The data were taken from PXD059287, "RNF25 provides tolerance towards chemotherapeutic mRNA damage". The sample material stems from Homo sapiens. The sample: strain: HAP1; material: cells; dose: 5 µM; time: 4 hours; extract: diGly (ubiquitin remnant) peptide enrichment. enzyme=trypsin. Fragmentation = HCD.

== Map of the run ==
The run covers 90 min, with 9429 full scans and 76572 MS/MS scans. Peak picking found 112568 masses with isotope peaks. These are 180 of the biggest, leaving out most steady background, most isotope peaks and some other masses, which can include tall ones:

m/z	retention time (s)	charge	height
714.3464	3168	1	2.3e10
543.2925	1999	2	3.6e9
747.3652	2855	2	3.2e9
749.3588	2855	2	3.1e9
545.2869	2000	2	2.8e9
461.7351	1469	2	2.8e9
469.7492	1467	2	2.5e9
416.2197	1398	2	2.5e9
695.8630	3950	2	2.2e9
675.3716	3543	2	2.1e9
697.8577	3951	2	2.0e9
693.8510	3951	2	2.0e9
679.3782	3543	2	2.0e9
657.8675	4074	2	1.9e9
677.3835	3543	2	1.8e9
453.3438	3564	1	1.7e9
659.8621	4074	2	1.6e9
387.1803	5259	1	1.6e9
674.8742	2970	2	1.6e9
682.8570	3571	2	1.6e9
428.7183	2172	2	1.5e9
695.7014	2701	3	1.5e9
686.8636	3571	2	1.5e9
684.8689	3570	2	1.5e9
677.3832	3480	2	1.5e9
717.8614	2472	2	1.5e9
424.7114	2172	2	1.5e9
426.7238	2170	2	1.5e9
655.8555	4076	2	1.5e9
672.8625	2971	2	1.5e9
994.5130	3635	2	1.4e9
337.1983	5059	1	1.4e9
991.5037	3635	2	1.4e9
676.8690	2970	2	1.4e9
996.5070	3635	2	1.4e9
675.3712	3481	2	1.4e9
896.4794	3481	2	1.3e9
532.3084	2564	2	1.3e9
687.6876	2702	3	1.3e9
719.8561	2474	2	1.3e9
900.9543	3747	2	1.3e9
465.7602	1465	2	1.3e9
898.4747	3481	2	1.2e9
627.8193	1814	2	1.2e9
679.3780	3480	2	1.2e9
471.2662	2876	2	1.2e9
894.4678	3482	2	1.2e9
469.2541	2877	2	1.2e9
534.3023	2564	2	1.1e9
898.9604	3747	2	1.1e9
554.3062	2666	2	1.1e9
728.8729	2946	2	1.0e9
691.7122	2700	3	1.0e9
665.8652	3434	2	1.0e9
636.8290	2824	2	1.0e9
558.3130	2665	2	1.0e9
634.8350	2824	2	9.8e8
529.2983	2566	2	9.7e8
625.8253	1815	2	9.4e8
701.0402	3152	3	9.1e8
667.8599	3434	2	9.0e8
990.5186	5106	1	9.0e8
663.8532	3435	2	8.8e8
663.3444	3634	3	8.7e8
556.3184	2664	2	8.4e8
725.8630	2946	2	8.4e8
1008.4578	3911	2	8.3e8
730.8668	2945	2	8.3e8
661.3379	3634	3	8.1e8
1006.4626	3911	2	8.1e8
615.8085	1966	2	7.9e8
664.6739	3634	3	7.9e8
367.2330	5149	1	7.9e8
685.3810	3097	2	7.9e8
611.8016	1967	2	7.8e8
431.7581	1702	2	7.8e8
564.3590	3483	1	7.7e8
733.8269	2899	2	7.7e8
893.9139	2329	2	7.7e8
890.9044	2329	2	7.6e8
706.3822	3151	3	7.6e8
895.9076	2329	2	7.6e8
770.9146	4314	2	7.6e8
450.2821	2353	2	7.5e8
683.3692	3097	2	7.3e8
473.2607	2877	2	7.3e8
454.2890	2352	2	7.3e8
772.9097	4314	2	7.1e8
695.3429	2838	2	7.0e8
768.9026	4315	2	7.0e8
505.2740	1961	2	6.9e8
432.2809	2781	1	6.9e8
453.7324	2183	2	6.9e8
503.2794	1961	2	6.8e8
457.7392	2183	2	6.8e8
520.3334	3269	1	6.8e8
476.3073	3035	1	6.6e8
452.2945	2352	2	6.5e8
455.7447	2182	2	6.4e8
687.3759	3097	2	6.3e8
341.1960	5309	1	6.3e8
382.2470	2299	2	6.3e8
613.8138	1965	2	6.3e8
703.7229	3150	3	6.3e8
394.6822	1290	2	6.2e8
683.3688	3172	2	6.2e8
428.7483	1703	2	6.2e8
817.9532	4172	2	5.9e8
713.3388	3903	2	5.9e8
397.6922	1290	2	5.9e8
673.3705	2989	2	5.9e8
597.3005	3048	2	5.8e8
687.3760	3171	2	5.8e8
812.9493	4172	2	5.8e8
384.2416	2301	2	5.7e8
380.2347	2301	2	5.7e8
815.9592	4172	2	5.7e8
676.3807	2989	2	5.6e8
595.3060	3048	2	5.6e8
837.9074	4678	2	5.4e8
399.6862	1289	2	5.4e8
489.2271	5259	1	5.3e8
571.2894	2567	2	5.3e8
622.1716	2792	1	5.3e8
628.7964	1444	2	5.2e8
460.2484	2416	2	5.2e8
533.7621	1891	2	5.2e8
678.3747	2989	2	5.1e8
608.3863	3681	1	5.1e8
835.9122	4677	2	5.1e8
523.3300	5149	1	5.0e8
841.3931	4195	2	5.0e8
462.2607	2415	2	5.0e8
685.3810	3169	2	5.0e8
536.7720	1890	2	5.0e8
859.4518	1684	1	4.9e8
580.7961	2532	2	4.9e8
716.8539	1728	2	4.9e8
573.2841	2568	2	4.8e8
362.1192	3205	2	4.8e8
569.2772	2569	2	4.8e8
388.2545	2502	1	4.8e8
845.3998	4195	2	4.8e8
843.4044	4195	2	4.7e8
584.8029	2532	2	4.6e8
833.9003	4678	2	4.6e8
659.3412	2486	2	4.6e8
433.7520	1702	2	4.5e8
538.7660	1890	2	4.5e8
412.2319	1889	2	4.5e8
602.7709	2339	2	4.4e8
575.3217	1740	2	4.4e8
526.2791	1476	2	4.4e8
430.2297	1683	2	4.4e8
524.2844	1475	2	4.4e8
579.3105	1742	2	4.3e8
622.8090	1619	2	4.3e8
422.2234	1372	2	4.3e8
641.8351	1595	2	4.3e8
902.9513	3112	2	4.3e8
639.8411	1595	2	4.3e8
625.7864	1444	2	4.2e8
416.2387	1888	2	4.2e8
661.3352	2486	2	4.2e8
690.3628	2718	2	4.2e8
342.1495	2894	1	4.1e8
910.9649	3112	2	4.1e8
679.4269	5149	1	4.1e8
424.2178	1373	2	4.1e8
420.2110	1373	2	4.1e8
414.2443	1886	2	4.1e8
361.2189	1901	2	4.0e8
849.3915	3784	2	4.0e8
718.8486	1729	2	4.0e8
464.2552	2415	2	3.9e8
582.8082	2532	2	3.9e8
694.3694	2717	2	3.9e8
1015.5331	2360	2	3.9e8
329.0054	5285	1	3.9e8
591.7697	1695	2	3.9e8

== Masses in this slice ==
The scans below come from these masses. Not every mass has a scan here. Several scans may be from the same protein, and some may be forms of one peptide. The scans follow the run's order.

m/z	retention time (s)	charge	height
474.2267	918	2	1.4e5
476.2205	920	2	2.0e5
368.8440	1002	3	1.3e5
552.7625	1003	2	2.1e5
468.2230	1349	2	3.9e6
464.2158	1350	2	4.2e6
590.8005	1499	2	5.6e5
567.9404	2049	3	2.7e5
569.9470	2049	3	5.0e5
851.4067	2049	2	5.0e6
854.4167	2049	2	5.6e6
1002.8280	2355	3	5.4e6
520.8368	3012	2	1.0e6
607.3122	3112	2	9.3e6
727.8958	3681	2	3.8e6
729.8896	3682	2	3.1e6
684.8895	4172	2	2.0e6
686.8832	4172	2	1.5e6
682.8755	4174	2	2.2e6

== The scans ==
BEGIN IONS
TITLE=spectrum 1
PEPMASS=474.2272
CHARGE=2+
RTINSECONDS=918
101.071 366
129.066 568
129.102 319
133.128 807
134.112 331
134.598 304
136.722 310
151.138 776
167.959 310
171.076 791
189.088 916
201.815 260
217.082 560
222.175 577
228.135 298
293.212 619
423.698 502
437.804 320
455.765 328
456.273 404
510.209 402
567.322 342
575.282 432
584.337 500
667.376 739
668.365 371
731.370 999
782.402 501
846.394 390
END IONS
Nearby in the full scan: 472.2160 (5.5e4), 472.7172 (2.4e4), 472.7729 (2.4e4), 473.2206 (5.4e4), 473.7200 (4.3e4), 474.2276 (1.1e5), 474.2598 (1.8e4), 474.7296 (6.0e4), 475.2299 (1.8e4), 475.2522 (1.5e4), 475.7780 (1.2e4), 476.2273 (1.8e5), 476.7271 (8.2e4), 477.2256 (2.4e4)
Proposed peptide: TDM[Oxidation]QYAAK[Label:2H(4)] (0.99)
Source protein: DnaJ homolog subfamily B member 14 (DNAJB14, Q8TBM8)
Fragment assignments: {"y_6": 731.370, "a_2": 189.088, "y_1-H2O": 133.128, "y_1": 151.138, "y_6-CH4SO": 667.376, "y_3": 293.212, "y_2": 222.175, "b_2": 217.082, "y_7^2": 423.698, "y_7-CH4SO": 782.402, "y_5": 584.337, "y_4": 456.273, "y_7": 846.394, "Q immonium": 101.071, "y_1-NH3": 134.112}

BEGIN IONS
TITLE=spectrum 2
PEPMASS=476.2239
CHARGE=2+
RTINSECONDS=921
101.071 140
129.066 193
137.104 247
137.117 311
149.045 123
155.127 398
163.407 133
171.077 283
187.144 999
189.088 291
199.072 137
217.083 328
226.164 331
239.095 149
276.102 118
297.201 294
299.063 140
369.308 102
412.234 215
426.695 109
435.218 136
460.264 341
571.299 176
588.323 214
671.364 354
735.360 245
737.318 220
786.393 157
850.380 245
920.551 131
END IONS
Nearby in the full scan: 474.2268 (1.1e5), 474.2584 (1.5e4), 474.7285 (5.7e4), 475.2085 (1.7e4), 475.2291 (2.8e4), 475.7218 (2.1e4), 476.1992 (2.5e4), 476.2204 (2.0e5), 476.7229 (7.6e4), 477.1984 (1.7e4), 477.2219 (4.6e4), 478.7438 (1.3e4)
Relative to scan 1, the neutral mass is about 3.99 Da heavier. Recurring here: that scan's b_2. Moved by the same mass: that scan's y_1 to 155.127, y_2 to 226.164, y_3 to 297.201, y_4 to 460.264, y_5 to 588.323.
Proposed peptide: TDM[Oxidation]QYAAK[Label:13C(6)15N(2)] (0.99)
Source protein: DnaJ homolog subfamily B member 14 (DNAJB14, Q8TBM8)
Fragment assignments: {"y_1": 155.127, "y_6-CH4SO": 671.364, "y_4": 460.264, "y_2": 226.164, "b_2": 217.083, "y_1-H2O": 137.117, "y_3": 297.201, "a_2": 189.088, "y_6": 735.360, "y_7": 850.380, "y_5": 588.323, "y_5-NH3": 571.299, "y_7-CH4SO": 786.393, "Q immonium": 101.071, "b_2-H2O": 199.072, "int. M[Oxidation]Q": 276.102}

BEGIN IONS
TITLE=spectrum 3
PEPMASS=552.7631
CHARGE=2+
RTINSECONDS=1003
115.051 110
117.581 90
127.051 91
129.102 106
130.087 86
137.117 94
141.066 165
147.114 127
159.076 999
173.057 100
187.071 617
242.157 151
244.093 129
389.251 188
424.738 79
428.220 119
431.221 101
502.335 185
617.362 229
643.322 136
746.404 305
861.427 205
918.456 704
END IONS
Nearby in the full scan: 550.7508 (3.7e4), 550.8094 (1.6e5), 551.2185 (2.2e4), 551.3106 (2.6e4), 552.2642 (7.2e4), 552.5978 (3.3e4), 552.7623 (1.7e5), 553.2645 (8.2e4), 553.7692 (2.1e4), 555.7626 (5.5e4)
Proposed peptide: DAGDEDLK[GG]K (0.99)
Source protein: DnaJ homolog subfamily B member 14 (DNAJB14, Q8TBM8)
Fragment assignments: {"a_2": 159.076, "y_7": 918.456, "b_2": 187.071, "y_5": 746.404, "y_4": 617.362, "y_6": 861.427, "y_2": 389.251, "y_3": 502.335, "b_3": 244.093, "y_1": 147.114, "y_1-H2O": 129.102, "y_6^2": 431.221, "int. GD": 173.057, "y_1-NH3": 130.087}

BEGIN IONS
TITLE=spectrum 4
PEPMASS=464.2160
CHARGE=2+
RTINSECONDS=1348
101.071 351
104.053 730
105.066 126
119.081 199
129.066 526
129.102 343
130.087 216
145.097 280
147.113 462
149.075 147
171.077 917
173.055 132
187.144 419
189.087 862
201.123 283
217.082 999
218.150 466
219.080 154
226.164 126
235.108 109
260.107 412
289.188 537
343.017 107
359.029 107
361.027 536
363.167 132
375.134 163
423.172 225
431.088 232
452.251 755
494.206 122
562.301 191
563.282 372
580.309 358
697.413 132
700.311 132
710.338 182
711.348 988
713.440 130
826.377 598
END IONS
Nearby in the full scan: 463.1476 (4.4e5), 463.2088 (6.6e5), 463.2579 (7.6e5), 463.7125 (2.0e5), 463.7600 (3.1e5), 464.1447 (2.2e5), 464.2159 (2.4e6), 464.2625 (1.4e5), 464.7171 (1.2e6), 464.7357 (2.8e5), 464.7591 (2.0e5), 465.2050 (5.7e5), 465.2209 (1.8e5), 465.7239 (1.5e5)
Compared with scan 1, the neutral mass is about 20.02 Da lighter. The peaks in common include scan 1's b_2. Moved by the same mass: scan 1's y_6 to 711.348, y_7 to 826.377.
Proposed peptide: TDMQYAAK (0.99)
Source protein: DnaJ homolog subfamily B member 14 (DNAJB14, Q8TBM8)
Fragment assignments: {"b_2": 217.082, "y_6": 711.348, "a_2": 189.087, "y_4": 452.251, "M immonium": 104.053, "y_7": 826.377, "y_3": 289.188, "y_2": 218.150, "y_1": 147.113, "int. MQ": 260.107, "y_5-NH3": 563.282, "y_5": 580.309, "Q immonium": 101.071, "y_1-H2O": 129.102, "y_2-NH3": 201.123, "int. MQY": 423.172, "y_1-NH3": 130.087, "int. DMQ": 375.134, "int. QYA": 363.167, "int. MQYA": 494.206, "int. YA": 235.108}

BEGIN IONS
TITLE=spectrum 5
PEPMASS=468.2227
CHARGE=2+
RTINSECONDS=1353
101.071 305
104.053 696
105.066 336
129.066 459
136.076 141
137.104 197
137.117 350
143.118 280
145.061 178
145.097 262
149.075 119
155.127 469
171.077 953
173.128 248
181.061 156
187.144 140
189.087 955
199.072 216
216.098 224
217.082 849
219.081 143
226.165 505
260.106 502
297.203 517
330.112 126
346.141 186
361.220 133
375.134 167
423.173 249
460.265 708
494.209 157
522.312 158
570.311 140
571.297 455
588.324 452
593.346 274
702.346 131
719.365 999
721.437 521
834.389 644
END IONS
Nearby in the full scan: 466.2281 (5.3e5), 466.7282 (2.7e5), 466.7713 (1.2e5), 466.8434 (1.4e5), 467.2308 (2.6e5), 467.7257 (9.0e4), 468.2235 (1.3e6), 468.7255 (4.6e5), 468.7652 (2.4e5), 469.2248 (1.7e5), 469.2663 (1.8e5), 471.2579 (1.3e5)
Compared with scan 4, the neutral mass is about 8.01 Da heavier. Recurring here: that scan's b_2. Moved by the same mass: that scan's y_1 to 155.127, y_2 to 226.165, y_3 to 297.203, y_4 to 460.265, y_5 to 588.324.
Proposed peptide: TDMQYAAK[Label:13C(6)15N(2)] (0.99)
Source protein: DnaJ homolog subfamily B member 14 (DNAJB14, Q8TBM8)
Fragment assignments: {"y_6": 719.365, "a_2": 189.087, "b_2": 217.082, "y_4": 460.265, "M immonium": 104.053, "y_7": 834.389, "y_3": 297.203, "y_2": 226.165, "int. MQ": 260.106, "y_1": 155.127, "y_5-NH3": 571.297, "y_5": 588.324, "y_1-H2O": 137.117, "Q immonium": 101.071, "int. MQY": 423.173, "b_2-H2O": 199.072, "int. DMQ": 375.134, "int. MQYA": 494.209, "Y immonium": 136.076, "b_3-H2O": 330.112}

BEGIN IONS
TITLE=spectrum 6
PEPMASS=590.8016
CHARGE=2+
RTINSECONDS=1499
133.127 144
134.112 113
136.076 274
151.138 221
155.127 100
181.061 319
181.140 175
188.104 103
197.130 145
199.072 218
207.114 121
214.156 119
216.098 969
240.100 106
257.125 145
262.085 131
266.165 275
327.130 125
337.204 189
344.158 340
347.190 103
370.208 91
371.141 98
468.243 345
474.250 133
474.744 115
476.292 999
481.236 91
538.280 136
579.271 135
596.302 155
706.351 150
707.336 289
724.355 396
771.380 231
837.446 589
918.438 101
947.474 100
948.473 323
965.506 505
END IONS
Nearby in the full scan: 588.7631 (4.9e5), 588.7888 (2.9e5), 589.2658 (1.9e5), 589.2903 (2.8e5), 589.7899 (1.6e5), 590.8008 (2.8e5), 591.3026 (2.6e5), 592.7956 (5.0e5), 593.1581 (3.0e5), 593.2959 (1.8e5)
Proposed peptide: SQQIQQMADK[Label:2H(4)] (0.99)
Source protein: Isoform 4 of Citron Rho-interacting kinase (CIT, O14578-4)
Fragment assignments: {"b_2": 216.098, "y_7": 837.446, "y_8": 965.506, "y_6": 724.355, "y_4": 468.243, "b_3": 344.158, "y_8-NH3": 948.473, "y_6-NH3": 707.336, "y_2": 266.165, "y_1": 151.138, "b_2-NH3": 199.072, "y_3": 337.204, "y_5": 596.302, "y_6-H2O": 706.351, "int. QQ": 257.125, "y_1-H2O": 133.127, "y_9-H2O^2": 538.280, "y_5-NH3": 579.271, "y_8-H2O^2": 474.250, "b_3-NH3": 327.130, "y_8-NH3^2": 474.744, "y_1-NH3": 134.112, "a_2": 188.104, "int. QQI": 370.208}

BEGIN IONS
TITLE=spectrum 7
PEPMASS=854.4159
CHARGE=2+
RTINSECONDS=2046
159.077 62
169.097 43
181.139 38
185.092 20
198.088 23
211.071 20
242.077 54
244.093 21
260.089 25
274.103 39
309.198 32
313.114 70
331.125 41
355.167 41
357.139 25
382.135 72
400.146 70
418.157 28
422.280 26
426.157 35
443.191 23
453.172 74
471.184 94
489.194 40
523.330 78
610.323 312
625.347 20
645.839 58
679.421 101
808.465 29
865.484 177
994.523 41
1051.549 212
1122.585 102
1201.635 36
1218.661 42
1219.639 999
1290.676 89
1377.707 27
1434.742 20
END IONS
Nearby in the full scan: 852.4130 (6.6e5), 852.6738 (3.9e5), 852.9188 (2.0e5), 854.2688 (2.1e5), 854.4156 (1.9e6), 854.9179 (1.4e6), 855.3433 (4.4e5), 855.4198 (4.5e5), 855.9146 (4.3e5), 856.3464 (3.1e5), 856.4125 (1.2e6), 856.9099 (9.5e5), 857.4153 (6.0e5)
Proposed peptide: SADGSAPAGEGEGVTLQR[Label:13C(6)] (0.99)
Source protein: Large neutral amino acids transporter small subunit 1 (SLC7A5, Q01650)
Fragment assignments: {"y_12": 1219.639, "y_12^2": 610.323, "y_10": 1051.549, "y_8": 865.484, "y_11": 1122.585, "y_6": 679.421, "b_6-H2O": 471.184, "y_13": 1290.676, "y_4": 523.330, "b_5-H2O": 400.146, "b_4-H2O": 313.114, "b_2": 159.077, "y_13^2": 645.839, "int. DGS-H2O": 242.077, "int. AP": 169.097, "y_9": 994.523, "b_4": 331.125, "b_6": 489.194, "b_3": 274.103, "y_1": 181.139, "y_12-H2O": 1201.635, "y_2": 309.198, "y_7": 808.465, "b_5": 418.157, "y_14": 1377.707, "y_3": 422.280, "int. DGS": 260.089, "int. ADG": 244.093, "y_15": 1434.742}

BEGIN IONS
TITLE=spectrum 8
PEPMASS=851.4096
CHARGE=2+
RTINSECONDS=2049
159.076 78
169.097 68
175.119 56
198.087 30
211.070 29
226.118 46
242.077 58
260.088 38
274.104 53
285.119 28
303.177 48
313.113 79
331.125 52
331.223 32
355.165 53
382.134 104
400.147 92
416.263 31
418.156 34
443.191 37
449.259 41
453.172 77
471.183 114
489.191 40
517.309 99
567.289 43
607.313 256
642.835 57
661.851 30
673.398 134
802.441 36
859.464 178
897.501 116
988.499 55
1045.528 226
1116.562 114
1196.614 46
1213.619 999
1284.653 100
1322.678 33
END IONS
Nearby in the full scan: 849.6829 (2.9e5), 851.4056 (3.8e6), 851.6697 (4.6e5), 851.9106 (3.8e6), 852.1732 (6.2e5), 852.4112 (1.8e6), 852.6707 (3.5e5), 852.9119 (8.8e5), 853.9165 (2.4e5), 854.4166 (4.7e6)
Against scan 7, the neutral mass is about 6.01 Da lighter. Recurring here: that scan's b_2, b_3, b_4, b_5 and b_6. Shifted by that mass: scan 7's y_2 to 303.177, y_3 to 416.263, y_4 to 517.309, y_6 to 673.398, y_7 to 802.441.
Proposed peptide: SADGSAPAGEGEGVTLQR (0.99)
Source protein: Large neutral amino acids transporter small subunit 1 (SLC7A5, Q01650)
Fragment assignments: {"y_12": 1213.619, "y_12^2": 607.313, "y_10": 1045.528, "y_8": 859.464, "y_6": 673.398, "y_11": 1116.562, "b_6-H2O": 471.183, "y_13": 1284.653, "y_4": 517.309, "b_5-H2O": 400.147, "b_4-H2O": 313.113, "b_2": 159.076, "int. AP": 169.097, "int. DGS-H2O": 242.077, "y_13^2": 642.835, "y_1": 175.119, "y_9": 988.499, "b_3": 274.104, "b_4": 331.125, "y_2": 303.177, "int. PAG": 226.118, "b_6": 489.191, "int. DGS": 260.088, "y_7": 802.441, "b_5": 418.156, "y_3": 416.263}

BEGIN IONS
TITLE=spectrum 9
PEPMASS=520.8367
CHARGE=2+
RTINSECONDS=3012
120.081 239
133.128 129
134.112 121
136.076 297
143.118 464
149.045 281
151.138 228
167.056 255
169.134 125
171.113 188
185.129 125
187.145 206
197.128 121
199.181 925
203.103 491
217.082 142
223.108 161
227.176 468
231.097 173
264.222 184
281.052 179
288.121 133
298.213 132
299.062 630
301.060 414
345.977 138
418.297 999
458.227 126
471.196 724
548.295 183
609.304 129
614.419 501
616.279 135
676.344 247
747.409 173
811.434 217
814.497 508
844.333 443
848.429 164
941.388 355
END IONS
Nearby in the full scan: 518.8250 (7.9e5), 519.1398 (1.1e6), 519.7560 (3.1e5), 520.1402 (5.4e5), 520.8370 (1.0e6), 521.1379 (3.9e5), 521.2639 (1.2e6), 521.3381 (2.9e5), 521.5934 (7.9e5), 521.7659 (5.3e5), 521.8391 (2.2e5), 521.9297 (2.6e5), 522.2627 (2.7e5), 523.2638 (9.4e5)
Proposed peptide: LLAEPVPGIK[Label:2H(4)] (0.99)
Source protein: Ubiquitin-conjugating enzyme E2 N (UBE2N, P61088) (or a close relative)
Fragment assignments: {"y_4": 418.297, "a_2": 199.181, "y_8": 814.497, "y_6": 614.419, "b_2": 227.176, "y_1": 151.138, "y_2": 264.222, "b_3": 298.213, "y_1-H2O": 133.128, "y_1-NH3": 134.112}

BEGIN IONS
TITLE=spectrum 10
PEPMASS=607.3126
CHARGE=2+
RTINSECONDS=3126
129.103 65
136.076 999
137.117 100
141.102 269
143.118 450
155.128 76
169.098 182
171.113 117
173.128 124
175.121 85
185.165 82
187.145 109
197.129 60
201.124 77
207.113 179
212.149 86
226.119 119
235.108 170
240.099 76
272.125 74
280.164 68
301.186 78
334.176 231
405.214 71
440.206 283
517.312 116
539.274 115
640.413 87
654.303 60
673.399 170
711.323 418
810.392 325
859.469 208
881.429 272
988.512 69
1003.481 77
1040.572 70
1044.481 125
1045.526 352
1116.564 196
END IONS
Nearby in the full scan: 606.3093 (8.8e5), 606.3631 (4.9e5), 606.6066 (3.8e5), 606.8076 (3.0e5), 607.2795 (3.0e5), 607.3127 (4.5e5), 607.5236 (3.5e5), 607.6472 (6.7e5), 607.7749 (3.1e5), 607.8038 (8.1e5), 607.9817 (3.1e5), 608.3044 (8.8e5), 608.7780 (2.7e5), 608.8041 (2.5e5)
Relative to scan 8, the neutral mass is about 488.19 Da lighter. The peaks in common include that scan's y_1, y_4, y_6, y_8, y_9, y_10 and y_11.
Proposed peptide: PAGEGEGVTLQR (0.99)
Source protein: Large neutral amino acids transporter small subunit 1 (SLC7A5, Q01650) (or a close relative)
Fragment assignments: {"y_10": 1045.526, "a_2": 141.102, "y_8": 859.469, "y_11": 1116.564, "b_2": 169.098, "y_6": 673.399, "b_3": 226.119, "y_4": 517.312, "y_1": 175.121, "y_9": 988.512}

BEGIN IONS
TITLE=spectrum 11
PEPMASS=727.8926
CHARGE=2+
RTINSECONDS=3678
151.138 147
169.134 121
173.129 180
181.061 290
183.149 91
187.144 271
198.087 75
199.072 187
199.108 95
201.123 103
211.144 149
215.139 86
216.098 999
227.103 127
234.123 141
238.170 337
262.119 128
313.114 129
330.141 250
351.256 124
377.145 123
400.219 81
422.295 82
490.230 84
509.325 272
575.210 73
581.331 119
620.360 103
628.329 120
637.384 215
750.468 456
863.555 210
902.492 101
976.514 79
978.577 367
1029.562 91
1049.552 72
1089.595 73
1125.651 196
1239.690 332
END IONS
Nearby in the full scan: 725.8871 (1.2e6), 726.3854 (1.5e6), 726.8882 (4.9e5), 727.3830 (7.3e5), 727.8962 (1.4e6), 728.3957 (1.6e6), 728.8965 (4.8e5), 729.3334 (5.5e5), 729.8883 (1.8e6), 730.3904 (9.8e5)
Proposed peptide: SQNFDILQSAISK[Label:2H(4)] (0.99)
Source protein: Testis-expressed protein 10 (TEX10, Q9NXF1)
Fragment assignments: {"b_2": 216.098, "y_7": 750.468, "y_9": 978.577, "y_2": 238.170, "y_11": 1239.690, "y_5": 509.325, "b_3": 330.141, "y_6": 637.384, "y_8": 863.555, "y_10": 1125.651, "b_2-NH3": 199.072, "int. IS-CO": 173.129, "y_1": 151.138, "int. NF-CO": 234.123, "b_3-NH3": 313.114, "int. NF": 262.119, "y_3": 351.256, "int. NFD": 377.145, "int. IS": 201.123, "int. NFDI": 490.230, "y_4": 422.295, "int. LQSA": 400.219, "b_2-H2O": 198.087, "b_5-NH3": 575.210}

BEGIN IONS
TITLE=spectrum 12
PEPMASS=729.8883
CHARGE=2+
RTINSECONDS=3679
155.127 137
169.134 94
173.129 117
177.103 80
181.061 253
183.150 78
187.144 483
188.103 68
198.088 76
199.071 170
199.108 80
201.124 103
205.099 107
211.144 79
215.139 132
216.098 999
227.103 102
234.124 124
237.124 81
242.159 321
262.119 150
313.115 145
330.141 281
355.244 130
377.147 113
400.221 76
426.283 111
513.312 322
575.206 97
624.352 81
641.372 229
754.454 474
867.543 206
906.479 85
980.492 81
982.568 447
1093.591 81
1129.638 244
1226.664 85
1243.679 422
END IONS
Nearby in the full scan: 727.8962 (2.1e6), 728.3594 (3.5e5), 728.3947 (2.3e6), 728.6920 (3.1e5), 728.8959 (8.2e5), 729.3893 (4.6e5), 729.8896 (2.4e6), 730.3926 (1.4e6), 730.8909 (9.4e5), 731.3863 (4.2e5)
Relative to scan 11, this peptide measures about 3.99 Da heavier. The peaks in common include scan 11's b_2 and b_3. Shifted by that mass: scan 11's y_1 to 155.127, y_2 to 242.159, y_3 to 355.244, y_4 to 426.283, y_5 to 513.312.
Proposed peptide: SQNFDILQSAISK[Label:13C(6)15N(2)] (0.99)
Source protein: Testis-expressed protein 10 (TEX10, Q9NXF1)
Fragment assignments: {"b_2": 216.098, "y_7": 754.454, "y_9": 982.568, "y_11": 1243.679, "y_5": 513.312, "y_2": 242.159, "b_3": 330.141, "y_10": 1129.638, "y_6": 641.372, "y_8": 867.543, "b_2-NH3": 199.071, "int. NF": 262.119, "b_3-NH3": 313.115, "y_1": 155.127, "y_3": 355.244, "int. NF-CO": 234.124, "int. IS-CO": 173.129, "int. NFD": 377.147, "y_4": 426.283, "int. IS": 201.124, "b_5-NH3": 575.206, "b_2-H2O": 198.088, "int. LQSA": 400.221, "a_2": 188.103}

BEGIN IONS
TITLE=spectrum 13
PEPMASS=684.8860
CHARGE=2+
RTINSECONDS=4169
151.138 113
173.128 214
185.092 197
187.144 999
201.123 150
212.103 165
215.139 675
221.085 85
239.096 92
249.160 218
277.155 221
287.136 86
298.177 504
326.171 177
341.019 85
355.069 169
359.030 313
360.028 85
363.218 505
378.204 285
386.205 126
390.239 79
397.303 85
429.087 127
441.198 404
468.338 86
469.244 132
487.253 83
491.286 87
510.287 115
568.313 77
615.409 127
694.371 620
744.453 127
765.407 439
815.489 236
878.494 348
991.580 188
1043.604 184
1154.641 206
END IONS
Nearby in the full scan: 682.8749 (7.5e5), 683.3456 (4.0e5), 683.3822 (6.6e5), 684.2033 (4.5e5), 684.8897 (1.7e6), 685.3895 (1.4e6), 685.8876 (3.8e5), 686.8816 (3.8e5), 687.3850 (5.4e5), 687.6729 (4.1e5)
Proposed peptide: TLYLLAPSFPDK[Label:2H(4)] (0.99)
Source protein: Isoform 4 of Citron Rho-interacting kinase (CIT, O14578-4) (or a close relative)
Fragment assignments: {"a_2": 187.144, "b_2": 215.139, "y_6": 694.371, "y_3": 363.218, "y_7": 765.407, "y_8": 878.494, "b_3": 378.204, "int. LY": 277.155, "int. LY-CO": 249.160, "y_10": 1154.641, "int. PS": 185.092, "y_9": 991.580, "y_4": 510.287, "y_1": 151.138, "b_4": 491.286, "int. LYL": 390.239}

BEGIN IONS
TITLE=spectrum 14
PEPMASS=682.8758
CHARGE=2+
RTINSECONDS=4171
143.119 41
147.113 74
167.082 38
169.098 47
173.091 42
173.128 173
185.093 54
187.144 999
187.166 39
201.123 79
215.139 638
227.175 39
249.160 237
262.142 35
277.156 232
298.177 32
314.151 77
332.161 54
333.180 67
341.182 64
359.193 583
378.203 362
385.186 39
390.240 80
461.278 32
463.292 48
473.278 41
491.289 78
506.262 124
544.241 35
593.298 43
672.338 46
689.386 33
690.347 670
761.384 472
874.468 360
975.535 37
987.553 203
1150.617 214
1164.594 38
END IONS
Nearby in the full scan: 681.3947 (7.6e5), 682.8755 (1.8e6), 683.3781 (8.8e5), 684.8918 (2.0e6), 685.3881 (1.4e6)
Against scan 13, the neutral mass is about 4.02 Da lighter. Shared peaks include scan 13's b_2, b_3 and b_4. Shifted by that mass: scan 13's y_1 to 147.113, y_3 to 359.193, y_4 to 506.262, y_6 to 690.347, y_7 to 761.384.
Proposed peptide: TLYLLAPSFPDK (0.99)
Source protein: Isoform 4 of Citron Rho-interacting kinase (CIT, O14578-4) (or a close relative)
Fragment assignments: {"a_2": 187.144, "y_6": 690.347, "b_2": 215.139, "y_3": 359.193, "y_7": 761.384, "b_3": 378.203, "y_8": 874.468, "int. LY-CO": 249.160, "int. LY": 277.156, "y_10": 1150.617, "y_9": 987.553, "y_4": 506.262, "int. LYL": 390.240, "b_4": 491.289, "int. PSF-H2O": 314.151, "y_1": 147.113, "y_3-H2O": 341.182, "int. PS": 185.093, "int. PSF": 332.161, "a_4": 463.292, "int. AP": 169.098, "y_6-H2O": 672.338, "y_5": 593.298, "b_4-H2O": 473.278, "int. LL": 227.175, "int. PS-H2O": 167.082, "y_2": 262.142, "int. PSFPD": 544.241, "int. YLLA": 461.278}

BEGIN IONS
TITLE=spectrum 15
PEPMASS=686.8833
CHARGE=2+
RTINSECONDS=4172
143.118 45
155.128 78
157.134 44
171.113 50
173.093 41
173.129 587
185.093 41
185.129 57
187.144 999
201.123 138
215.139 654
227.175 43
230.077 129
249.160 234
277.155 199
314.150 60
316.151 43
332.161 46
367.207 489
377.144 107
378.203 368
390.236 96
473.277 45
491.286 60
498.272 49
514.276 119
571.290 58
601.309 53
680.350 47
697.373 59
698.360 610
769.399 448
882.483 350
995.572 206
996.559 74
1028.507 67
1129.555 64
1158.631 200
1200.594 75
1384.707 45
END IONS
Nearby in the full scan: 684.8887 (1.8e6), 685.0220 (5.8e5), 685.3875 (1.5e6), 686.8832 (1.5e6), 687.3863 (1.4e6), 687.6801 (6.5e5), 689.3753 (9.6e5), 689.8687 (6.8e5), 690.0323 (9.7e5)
Compared with scan 14, this peptide measures about 8.01 Da heavier. The peaks in common include scan 14's b_2, b_3 and b_4. Moved by the same mass: that scan's y_1 to 155.128, y_3 to 367.207, y_4 to 514.276, y_5 to 601.309, y_6 to 698.360.
Proposed peptide: TLYLLAPSFPDK[Label:13C(6)15N(2)] (0.99)
Source protein: Isoform 4 of Citron Rho-interacting kinase (CIT, O14578-4) (or a close relative)
Fragment assignments: {"a_2": 187.144, "b_2": 215.139, "y_6": 698.360, "y_3": 367.207, "y_7": 769.399, "b_3": 378.203, "y_8": 882.483, "int. LY-CO": 249.160, "y_9": 995.572, "y_10": 1158.631, "int. LY": 277.155, "y_4": 514.276, "y_1": 155.128, "int. PSF-H2O": 314.150, "b_4": 491.286, "int. LA": 185.129, "y_5": 601.309, "y_6-H2O": 680.350, "int. PSF": 332.161, "b_4-H2O": 473.277, "int. LA-CO": 157.134, "int. LL": 227.175, "int. PS": 185.093}

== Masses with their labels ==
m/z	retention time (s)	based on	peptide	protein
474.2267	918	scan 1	TDM[Oxidation]QYAAK[Label:2H(4)]	DNAJB14
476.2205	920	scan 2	TDM[Oxidation]QYAAK[Label:13C(6)15N(2)]	DNAJB14
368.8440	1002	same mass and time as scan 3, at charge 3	DAGDEDLK[GG]K	DNAJB14
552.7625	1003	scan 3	DAGDEDLK[GG]K	DNAJB14
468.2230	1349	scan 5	TDMQYAAK[Label:13C(6)15N(2)]	DNAJB14
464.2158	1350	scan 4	TDMQYAAK	DNAJB14
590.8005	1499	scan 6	SQQIQQMADK[Label:2H(4)]	CIT
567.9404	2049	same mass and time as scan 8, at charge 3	SADGSAPAGEGEGVTLQR	SLC7A5
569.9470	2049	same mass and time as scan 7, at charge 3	SADGSAPAGEGEGVTLQR[Label:13C(6)]	SLC7A5
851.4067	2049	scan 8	SADGSAPAGEGEGVTLQR	SLC7A5
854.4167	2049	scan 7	SADGSAPAGEGEGVTLQR[Label:13C(6)]	SLC7A5
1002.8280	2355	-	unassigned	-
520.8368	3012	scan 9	LLAEPVPGIK[Label:2H(4)]	UBE2N (or a close relative)
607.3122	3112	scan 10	PAGEGEGVTLQR	SLC7A5 (or a close relative)
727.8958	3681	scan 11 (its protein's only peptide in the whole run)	SQNFDILQSAISK[Label:2H(4)]	TEX10 (rests on one peptide)
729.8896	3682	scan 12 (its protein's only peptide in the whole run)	SQNFDILQSAISK[Label:13C(6)15N(2)]	TEX10 (rests on one peptide)
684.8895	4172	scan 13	TLYLLAPSFPDK[Label:2H(4)]	CIT (or a close relative)
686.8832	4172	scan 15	TLYLLAPSFPDK[Label:13C(6)15N(2)]	CIT (or a close relative)
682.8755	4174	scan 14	TLYLLAPSFPDK	CIT (or a close relative)

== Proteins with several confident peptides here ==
- Scans 1, 2, 3, 4 and 5: 2 peptides of DnaJ homolog subfamily B member 14 (DNAJB14, Q8TBM8). These scans cover residues 118-126 and 340-347 of its 379 residues.
- Scans 6, 13, 14 and 15: 2 peptides of Isoform 4 of Citron Rho-interacting kinase (CIT, O14578-4). These scans cover residues 725-734 and 1582-1593 of its 2069 residues. 1 of the peptides could also come from a close relative.
- Scans 7, 8 and 10: 2 peptides of Large neutral amino acids transporter small subunit 1 (SLC7A5, Q01650). These scans cover residues 31-48 of its 507 residues. 1 of the peptides could also come from a close relative.